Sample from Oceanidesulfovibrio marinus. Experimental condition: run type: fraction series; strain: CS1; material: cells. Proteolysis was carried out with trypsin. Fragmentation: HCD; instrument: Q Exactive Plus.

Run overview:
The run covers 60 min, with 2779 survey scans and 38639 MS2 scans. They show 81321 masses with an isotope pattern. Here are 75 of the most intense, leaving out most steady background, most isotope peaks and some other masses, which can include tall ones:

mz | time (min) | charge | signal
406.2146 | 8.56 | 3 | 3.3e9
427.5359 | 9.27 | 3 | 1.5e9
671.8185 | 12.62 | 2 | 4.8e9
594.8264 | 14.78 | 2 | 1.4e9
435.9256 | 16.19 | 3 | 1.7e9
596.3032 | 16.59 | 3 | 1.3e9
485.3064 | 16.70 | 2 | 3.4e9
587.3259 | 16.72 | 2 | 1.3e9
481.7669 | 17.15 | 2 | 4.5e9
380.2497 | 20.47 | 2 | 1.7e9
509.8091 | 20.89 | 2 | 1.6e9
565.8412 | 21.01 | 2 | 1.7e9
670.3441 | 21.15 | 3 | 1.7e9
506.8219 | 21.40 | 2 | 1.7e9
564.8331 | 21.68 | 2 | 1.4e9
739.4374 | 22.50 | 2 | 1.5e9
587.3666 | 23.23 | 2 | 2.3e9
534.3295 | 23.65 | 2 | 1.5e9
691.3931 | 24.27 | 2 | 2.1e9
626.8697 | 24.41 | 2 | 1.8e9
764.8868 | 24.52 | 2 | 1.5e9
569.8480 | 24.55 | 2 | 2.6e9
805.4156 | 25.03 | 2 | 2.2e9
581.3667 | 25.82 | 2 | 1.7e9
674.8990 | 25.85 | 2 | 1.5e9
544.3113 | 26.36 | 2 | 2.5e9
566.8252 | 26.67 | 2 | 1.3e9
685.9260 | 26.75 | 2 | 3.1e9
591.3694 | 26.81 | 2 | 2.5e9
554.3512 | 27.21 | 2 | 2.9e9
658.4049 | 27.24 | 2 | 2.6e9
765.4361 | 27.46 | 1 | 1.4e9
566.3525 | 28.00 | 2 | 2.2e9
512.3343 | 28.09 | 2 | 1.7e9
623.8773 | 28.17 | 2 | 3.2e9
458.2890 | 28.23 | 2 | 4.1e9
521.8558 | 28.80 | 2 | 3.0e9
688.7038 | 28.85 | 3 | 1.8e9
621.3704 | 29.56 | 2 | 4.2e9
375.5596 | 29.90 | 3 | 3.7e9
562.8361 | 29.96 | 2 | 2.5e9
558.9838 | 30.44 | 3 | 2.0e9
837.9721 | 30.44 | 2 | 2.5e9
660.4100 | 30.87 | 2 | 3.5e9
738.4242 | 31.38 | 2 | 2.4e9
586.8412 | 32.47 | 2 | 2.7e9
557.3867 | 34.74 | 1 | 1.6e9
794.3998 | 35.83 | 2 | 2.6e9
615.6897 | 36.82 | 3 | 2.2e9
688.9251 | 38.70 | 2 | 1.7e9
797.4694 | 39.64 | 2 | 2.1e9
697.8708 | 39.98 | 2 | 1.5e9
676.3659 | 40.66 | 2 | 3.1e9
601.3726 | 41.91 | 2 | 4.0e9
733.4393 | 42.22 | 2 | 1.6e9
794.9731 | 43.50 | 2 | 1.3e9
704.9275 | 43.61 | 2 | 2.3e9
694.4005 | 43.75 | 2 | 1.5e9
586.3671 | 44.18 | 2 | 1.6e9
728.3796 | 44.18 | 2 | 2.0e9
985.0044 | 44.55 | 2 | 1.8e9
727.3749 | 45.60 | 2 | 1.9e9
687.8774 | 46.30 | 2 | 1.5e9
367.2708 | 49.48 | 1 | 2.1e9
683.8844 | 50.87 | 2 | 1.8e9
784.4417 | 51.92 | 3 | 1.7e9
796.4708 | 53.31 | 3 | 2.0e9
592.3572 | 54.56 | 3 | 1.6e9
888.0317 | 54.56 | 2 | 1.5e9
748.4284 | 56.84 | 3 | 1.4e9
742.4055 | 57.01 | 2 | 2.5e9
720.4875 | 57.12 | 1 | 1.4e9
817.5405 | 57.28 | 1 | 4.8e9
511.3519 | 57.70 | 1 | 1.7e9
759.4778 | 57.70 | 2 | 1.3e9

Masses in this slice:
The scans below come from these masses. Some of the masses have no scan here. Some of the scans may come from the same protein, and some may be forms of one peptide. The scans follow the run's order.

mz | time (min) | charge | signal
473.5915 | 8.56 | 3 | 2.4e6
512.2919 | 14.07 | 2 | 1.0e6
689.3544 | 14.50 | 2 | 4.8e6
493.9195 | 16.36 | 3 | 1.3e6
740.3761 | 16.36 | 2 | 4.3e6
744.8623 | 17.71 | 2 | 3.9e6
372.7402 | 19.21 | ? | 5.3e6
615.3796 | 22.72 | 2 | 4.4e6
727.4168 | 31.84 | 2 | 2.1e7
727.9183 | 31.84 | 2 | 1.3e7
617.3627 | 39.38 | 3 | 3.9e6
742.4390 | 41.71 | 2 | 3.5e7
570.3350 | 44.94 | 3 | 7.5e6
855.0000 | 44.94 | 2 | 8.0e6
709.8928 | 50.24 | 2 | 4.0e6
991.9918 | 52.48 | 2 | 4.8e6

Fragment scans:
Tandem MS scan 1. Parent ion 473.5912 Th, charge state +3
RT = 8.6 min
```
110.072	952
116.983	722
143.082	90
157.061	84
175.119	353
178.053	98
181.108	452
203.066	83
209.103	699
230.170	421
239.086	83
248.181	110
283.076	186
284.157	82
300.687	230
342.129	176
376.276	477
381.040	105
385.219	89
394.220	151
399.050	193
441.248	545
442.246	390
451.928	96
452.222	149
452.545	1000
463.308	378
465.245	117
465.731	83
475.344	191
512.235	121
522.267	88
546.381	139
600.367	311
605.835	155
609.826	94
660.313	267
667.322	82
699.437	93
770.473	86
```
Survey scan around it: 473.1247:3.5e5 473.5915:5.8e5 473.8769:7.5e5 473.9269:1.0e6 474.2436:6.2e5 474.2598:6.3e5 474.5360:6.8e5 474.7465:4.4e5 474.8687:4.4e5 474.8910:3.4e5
Putative IDs: {"HAPEDVAVHSK[+229.1629]": "confident, 99%"}
Protein: Anthranilate phosphoribosyltransferase (trpD, A0A6P1ZL23)
Peaks accounted for: 376.276 y1+, 463.308 y2+, 600.367 y3+, 300.687 y3++, 699.437 y4+, 770.473 y5+, 605.835 y9++, 209.103 b2+, 181.108 a2+, 342.129 PED internal, 512.235 PEDVA internal, 110.072 Imm-H, 230.170 whole tag

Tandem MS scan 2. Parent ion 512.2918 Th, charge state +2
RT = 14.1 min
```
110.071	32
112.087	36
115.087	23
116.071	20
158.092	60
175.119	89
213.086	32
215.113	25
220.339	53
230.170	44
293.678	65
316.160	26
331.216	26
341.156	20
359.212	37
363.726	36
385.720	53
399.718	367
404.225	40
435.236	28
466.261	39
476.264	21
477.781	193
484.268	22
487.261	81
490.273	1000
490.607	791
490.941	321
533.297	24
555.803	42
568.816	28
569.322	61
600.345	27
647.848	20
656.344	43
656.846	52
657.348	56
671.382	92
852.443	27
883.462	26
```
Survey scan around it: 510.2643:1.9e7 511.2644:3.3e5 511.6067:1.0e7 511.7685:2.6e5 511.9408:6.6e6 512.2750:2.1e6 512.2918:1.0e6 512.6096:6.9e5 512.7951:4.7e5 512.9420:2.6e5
Putative IDs: unassigned

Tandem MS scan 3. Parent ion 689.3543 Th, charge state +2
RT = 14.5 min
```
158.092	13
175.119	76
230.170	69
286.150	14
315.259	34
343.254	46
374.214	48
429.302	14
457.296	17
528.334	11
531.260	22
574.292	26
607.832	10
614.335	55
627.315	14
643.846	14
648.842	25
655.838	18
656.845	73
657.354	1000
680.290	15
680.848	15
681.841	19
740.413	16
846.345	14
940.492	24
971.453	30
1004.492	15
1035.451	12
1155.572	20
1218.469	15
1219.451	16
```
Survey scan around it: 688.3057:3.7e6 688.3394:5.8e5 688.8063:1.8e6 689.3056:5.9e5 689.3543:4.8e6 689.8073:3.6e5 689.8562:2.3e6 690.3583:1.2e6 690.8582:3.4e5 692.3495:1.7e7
Putative IDs: {"[+229.1629]-INAM[+15.9949]EAEAQR": "confident, 99%"}
Protein: U32 family peptidase (E8L03_19440, A0ABX6NJX4)
Peaks accounted for: 175.119 y1+, 374.214 y3+, 574.292 y5+, 1035.451 y9+, 343.254 b1+, 457.296 b2+, 528.334 b3+, 1004.492 b7+, 158.092 y1-NH3+, 286.150 y2-NH3+, 971.453 y9-CH4SO+, 657.354 b4-H2O+, 740.413 b5-CH4SO+, 940.492 b7-CH4SO+, 315.259 a1+, 429.302 a2+, 230.170 whole tag

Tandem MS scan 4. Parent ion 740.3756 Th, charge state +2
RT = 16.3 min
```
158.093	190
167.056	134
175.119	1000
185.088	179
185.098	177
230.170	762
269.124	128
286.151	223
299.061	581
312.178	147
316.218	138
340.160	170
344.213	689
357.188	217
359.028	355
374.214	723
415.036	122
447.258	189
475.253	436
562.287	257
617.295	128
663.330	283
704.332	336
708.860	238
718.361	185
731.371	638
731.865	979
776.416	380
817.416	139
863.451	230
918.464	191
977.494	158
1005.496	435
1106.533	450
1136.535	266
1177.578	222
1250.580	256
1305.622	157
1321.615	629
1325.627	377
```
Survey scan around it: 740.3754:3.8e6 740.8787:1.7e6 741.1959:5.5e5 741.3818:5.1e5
Putative IDs: {"[+229.1629]-NMSTLSGGEAQR": "confident, 99%"}
Protein: UvrABC system protein A (uvrA, A0ABX6NF69)
Peaks accounted for: 175.119 y1+, 374.214 y3+, 617.295 y6+, 704.332 y7+, 817.416 y8+, 918.464 y9+, 1005.496 y10+, 1136.535 y11+, 344.213 b1+, 475.253 b2+, 562.287 b3+, 663.330 b4+, 776.416 b5+, 863.451 b6+, 977.494 b8+, 1106.533 b9+, 1177.578 b10+, 1305.622 b11+, 158.093 y1-NH3+, 286.151 y2-NH3+, 357.188 y3-NH3+, 316.218 a1+, 447.258 a2+, 731.371 precursor-H2O++, 731.865 precursor-NH3++, 230.170 whole tag

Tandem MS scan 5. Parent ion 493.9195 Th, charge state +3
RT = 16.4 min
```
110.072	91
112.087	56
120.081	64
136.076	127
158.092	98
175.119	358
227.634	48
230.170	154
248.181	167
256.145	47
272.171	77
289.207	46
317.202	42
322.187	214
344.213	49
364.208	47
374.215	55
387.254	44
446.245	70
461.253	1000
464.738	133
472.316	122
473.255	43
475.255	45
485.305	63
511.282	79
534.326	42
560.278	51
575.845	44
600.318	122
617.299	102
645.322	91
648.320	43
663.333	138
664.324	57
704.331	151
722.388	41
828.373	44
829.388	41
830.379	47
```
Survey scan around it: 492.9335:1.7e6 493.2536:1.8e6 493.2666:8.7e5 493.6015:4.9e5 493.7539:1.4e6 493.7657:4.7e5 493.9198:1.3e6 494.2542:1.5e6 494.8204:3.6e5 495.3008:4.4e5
Same neutral mass as scan 4, in a different charge state and at about the same time. Recurring here: that scan's b1+, b2+, b4+, y1+, y3+, y6+ and y7+.
Putative IDs: {"[+229.1629]-NMSTLSGGEAQR": "confident, 99%"}
Protein: UvrABC system protein A (uvrA, A0ABX6NF69)
Peaks accounted for: 175.119 y1+, 374.215 y3+, 560.278 y5+, 617.299 y6+, 704.331 y7+, 344.213 b1+, 475.255 b2+, 663.333 b4+, 158.092 y1-NH3+, 645.322 b4-H2O+, 112.087 Imm-R-NH3, 230.170 whole tag

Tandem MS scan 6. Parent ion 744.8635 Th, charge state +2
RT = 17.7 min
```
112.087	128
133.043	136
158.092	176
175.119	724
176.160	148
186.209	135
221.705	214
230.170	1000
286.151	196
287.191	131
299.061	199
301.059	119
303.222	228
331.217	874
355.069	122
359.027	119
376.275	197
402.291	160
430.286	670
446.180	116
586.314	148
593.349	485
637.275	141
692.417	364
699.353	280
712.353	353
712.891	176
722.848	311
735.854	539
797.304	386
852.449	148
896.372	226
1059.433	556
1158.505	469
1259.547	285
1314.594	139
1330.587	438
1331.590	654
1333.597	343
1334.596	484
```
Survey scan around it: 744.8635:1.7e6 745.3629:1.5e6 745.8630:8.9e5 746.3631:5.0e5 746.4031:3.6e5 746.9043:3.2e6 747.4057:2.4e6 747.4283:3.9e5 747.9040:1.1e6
Putative IDs: {"[+229.1629]-TVYVC[+57.0215]SSC[+57.0215]GAR": "confident, 99%"}
Protein: DNA repair protein RadA (radA, A0A6P1ZJL0)
Peaks accounted for: 175.119 y1+, 637.275 y6+, 797.304 y7+, 896.372 y8+, 1059.433 y9+, 1158.505 y10+, 331.217 b1+, 430.286 b2+, 593.349 b3+, 692.417 b4+, 852.449 b5+, 1314.594 b10+, 158.092 y1-NH3+, 286.151 y3-NH3+, 446.180 y4-NH3+, 303.222 a1+, 402.291 a2+, 735.854 precursor-H2O++, 112.087 Imm-R-NH3, 133.043 Imm-C(cam), 230.170 whole tag

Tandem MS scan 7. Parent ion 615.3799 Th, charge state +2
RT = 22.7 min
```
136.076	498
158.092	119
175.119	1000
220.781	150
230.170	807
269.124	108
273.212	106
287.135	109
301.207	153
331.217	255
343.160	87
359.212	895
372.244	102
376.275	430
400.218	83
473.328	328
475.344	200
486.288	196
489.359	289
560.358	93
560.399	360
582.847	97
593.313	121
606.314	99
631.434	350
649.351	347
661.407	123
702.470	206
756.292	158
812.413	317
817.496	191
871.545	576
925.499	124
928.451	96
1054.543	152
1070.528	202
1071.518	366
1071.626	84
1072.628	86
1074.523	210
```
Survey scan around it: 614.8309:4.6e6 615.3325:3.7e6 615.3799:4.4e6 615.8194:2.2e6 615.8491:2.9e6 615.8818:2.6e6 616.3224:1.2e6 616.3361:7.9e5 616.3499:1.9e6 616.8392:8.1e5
Putative IDs: {"[+229.1629]-EPLTSPK[+229.1629]": "confident, 99%"}
Protein: U32 family peptidase (E8L03_19440, A0ABX6NJX4)
Peaks accounted for: 376.275 y1+, 473.328 y2+, 560.358 y3+, 661.407 y4+, 871.545 y6+, 359.212 b1+, 331.217 a1+, 230.170 whole tag

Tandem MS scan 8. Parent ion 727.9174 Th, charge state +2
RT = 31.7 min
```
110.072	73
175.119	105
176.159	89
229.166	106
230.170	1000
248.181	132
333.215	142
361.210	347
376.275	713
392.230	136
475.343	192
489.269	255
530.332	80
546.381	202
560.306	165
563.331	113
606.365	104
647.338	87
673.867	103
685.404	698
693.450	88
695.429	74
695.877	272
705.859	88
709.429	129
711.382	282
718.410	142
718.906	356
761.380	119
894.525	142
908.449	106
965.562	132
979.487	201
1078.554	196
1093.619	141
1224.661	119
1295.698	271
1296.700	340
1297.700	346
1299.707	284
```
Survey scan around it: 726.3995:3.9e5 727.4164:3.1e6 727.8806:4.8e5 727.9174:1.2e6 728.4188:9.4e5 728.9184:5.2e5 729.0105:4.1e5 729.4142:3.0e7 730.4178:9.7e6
Putative IDs: {"[+229.1629]-MQASNFAVK[+229.1629] with an M+1 precursor": "confident, 99%"}
Protein: U32 family peptidase (E8L03_19440, A0ABX6NJX4)
Peaks accounted for: 376.275 y1+, 475.343 y2+, 546.381 y3+, 693.450 y4+, 894.525 y6+, 965.562 y7+, 1093.619 y8+, 361.210 b1+, 489.269 b2+, 560.306 b3+, 647.338 b4+, 761.380 b5+, 908.449 b6+, 979.487 b7+, 1078.554 b8+, 333.215 a1+, 718.410 precursor-H2O++, 718.906 precursor-NH3++, 230.170 whole tag

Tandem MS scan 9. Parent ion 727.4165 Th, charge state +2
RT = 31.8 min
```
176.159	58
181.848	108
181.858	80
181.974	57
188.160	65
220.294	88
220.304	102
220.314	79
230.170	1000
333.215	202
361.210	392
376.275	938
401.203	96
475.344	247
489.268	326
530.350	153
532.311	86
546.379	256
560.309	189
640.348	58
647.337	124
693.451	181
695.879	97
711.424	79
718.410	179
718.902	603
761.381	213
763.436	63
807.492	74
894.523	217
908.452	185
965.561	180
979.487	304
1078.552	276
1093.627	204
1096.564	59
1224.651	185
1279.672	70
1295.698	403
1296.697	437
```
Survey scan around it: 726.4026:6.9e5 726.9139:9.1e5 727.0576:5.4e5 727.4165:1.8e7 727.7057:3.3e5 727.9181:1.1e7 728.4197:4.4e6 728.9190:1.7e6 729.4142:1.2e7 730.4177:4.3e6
Putative IDs: {"[+229.1629]-MQASNFAVK[+229.1629]": "confident, 99%"}
Protein: U32 family peptidase (E8L03_19440, A0ABX6NJX4)
Peaks accounted for: 376.275 y1+, 475.344 y2+, 546.379 y3+, 693.451 y4+, 807.492 y5+, 894.523 y6+, 965.561 y7+, 1093.627 y8+, 361.210 b1+, 489.268 b2+, 560.309 b3+, 647.337 b4+, 761.381 b5+, 908.452 b6+, 979.487 b7+, 1078.552 b8+, 333.215 a1+, 532.311 a3+, 718.410 precursor-H2O++, 718.902 precursor-NH3++, 230.170 whole tag

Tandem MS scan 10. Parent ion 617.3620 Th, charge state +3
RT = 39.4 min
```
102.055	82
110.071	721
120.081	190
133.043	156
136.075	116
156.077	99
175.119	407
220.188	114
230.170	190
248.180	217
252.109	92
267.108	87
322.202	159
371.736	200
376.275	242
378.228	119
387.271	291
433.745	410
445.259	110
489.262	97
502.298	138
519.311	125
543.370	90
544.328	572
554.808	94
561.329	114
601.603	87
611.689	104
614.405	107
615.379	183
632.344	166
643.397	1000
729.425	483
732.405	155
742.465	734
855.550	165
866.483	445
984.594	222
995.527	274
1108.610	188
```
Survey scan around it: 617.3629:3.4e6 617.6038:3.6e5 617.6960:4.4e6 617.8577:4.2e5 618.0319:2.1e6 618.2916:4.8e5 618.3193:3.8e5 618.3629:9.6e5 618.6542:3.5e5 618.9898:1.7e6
Putative IDs: {"[+229.1629]-GASVVVIEHNIDVIR": "confident, 99%"}
Protein: UvrABC system protein A (uvrA, A0ABX6NF69)
Peaks accounted for: 175.119 y1+, 387.271 y3+, 502.298 y4+, 615.379 y5+, 729.425 y6+, 866.483 y7+, 433.745 y7++, 995.527 y8+, 1108.610 y9+, 554.808 y9++, 445.259 b3+, 544.328 b4+, 643.397 b5+, 742.465 b6+, 855.550 b7+, 984.594 b8+, 561.329 b9++, 732.405 b12++, 489.262 y8-H2O++, 611.689 precursor-NH3+++, 252.109 HN internal, 267.108 EH internal, 102.055 Imm-E, 110.071 Imm-H, 230.170 whole tag

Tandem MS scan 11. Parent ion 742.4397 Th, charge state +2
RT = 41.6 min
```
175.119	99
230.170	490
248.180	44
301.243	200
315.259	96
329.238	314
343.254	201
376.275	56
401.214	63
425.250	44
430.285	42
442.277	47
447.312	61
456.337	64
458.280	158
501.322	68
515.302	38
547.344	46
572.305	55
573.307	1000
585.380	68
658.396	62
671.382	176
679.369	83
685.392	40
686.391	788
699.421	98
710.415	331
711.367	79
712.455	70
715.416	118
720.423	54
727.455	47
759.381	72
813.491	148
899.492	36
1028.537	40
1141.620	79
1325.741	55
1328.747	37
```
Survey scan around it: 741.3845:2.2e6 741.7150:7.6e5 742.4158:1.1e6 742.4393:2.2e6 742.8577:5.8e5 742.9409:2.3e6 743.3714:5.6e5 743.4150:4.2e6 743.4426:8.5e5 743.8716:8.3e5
Putative IDs: {"[+229.1629]-IIEIDQTPIGR": "confident, 99%"}
Protein: UvrABC system protein A (uvrA, A0ABX6NF69)
Peaks accounted for: 175.119 y1+, 442.277 y4+, 671.382 y6+, 899.492 y8+, 1028.537 y9+, 1141.620 y10+, 343.254 b1+, 456.337 b2+, 585.380 b3+, 813.491 b5+, 425.250 y4-NH3+, 315.259 a1+, 230.170 whole tag

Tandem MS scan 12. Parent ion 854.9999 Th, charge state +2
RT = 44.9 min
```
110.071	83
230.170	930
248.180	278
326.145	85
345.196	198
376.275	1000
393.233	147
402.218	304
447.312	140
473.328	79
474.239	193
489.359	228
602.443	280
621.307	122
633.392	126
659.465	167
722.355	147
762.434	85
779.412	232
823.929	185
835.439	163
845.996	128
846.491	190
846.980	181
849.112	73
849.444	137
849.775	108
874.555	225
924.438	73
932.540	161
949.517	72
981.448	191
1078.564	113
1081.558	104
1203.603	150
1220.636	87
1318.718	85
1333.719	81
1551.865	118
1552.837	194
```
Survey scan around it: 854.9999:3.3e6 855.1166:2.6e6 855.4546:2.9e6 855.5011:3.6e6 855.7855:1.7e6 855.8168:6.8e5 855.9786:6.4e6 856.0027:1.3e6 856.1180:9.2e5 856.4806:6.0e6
Putative IDs: {"[+229.1629]-DEFTISQGLIK[+229.1629]": "confident, 99%"}
Protein: PAS domain-containing protein (E8L03_03635, A0ABX6NBV5)
Peaks accounted for: 376.275 y1+, 489.359 y2+, 602.443 y3+, 659.465 y4+, 874.555 y6+, 345.196 b1+, 474.239 b2+, 621.307 b3+, 722.355 b4+, 835.439 b5+, 1220.636 b9+, 1333.719 b10+, 1203.603 b9-NH3+, 845.996 precursor-H2O++, 846.491 precursor-NH3++, 230.170 whole tag
Probable second peptide in the scan: [+229.1629]-YTGLDAVEWAK[+229.1629]/2 at m/z 855.98, with 447.312 y2+, 633.392 y3+, 762.434 y4+, 779.412 b5+, 932.540 y6+, 949.517 b7+, 1078.564 b8+, 1318.718 y10+

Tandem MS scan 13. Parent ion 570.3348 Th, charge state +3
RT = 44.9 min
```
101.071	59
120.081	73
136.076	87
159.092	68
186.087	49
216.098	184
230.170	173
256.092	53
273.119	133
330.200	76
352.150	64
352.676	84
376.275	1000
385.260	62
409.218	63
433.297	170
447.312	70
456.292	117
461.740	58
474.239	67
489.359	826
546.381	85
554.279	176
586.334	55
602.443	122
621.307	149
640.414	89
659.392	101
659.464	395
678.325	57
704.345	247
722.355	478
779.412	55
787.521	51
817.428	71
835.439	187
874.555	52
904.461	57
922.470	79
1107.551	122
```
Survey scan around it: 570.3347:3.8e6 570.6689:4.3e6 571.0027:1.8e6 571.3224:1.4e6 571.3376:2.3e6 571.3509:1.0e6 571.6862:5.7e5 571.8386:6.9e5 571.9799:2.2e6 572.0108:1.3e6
Same neutral mass as scan 12, at another charge and at about the same time. The peaks in common include scan 12's b3+, b4+, b5+, y1+, y2+, y3+, y4+ and y6+.
Putative IDs: {"[+229.1629]-DEFTISQGLIK[+229.1629]": "confident, 99%"}
Protein: PAS domain-containing protein (E8L03_03635, A0ABX6NBV5)
Peaks accounted for: 376.275 y1+, 489.359 y2+, 602.443 y3+, 659.464 y4+, 787.521 y5+, 874.555 y6+, 474.239 b2+, 621.307 b3+, 722.355 b4+, 835.439 b5+, 922.470 b6+, 1107.551 b8+, 704.345 b4-H2O+, 817.428 b5-H2O+, 904.461 b6-H2O+, 186.087 QG internal, 216.098 SQ internal, 273.119 SQG internal, 101.071 Imm-Q, 120.081 Imm-F, 230.170 whole tag

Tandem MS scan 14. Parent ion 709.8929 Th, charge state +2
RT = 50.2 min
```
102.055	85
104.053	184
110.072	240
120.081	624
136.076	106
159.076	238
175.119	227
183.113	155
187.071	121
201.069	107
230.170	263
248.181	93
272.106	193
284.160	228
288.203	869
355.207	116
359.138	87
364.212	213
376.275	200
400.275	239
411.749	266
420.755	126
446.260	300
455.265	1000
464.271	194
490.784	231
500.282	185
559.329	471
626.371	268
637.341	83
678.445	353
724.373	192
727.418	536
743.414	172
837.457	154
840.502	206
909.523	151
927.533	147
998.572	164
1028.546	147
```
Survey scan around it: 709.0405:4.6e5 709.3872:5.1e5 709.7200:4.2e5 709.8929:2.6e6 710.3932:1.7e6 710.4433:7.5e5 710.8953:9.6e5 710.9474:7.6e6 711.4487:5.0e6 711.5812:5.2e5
Putative IDs: no peptide assigned

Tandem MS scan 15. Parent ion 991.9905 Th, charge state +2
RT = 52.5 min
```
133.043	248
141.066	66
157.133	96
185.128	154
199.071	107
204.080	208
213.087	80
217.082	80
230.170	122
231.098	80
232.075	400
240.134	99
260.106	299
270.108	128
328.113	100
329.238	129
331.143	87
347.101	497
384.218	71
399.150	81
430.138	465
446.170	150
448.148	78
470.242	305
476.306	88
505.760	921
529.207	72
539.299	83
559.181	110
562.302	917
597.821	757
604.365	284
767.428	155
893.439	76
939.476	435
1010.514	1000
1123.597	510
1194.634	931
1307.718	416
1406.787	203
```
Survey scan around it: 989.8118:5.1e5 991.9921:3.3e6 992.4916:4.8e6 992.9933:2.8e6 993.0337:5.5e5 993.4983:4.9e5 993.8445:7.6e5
Putative IDs: no peptide assigned

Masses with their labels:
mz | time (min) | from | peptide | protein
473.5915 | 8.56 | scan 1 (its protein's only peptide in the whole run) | HAPEDVAVHSK[+229.1629] | trpD (rests on one peptide)
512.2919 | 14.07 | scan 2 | unassigned | -
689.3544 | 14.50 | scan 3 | [+229.1629]-INAM[+15.9949]EAEAQR | U32 family peptidase (A0ABX6NJX4)
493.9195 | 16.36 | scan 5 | [+229.1629]-NMSTLSGGEAQR | uvrA
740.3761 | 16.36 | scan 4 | [+229.1629]-NMSTLSGGEAQR | uvrA
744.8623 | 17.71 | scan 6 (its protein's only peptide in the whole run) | [+229.1629]-TVYVC[+57.0215]SSC[+57.0215]GAR | radA (rests on one peptide)
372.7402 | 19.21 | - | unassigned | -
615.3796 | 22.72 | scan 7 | [+229.1629]-EPLTSPK[+229.1629] | U32 family peptidase (A0ABX6NJX4)
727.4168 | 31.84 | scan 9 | [+229.1629]-MQASNFAVK[+229.1629] | U32 family peptidase (A0ABX6NJX4)
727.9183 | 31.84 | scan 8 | [+229.1629]-MQASNFAVK[+229.1629] with an M+1 precursor | U32 family peptidase (A0ABX6NJX4)
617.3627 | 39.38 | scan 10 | [+229.1629]-GASVVVIEHNIDVIR | uvrA
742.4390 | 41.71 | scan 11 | [+229.1629]-IIEIDQTPIGR | uvrA
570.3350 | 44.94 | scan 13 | [+229.1629]-DEFTISQGLIK[+229.1629] | PAS domain-containing protein (A0ABX6NBV5)
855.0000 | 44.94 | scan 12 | [+229.1629]-DEFTISQGLIK[+229.1629] | PAS domain-containing protein (A0ABX6NBV5)
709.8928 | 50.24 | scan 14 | unassigned | -
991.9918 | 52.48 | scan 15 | unassigned | -

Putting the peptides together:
- Scans 3, 7, 8 and 9: 3 peptides of U32 family peptidase (E8L03_19440, A0ABX6NJX4). These scans cover residues 48-56, 454-463 and 666-672 of its 737 residues.
- Scans 4, 5, 10 and 11: 3 peptides of UvrABC system protein A (uvrA, A0ABX6NF69). These scans cover residues 465-476, 667-677 and 864-878 of its 927 residues.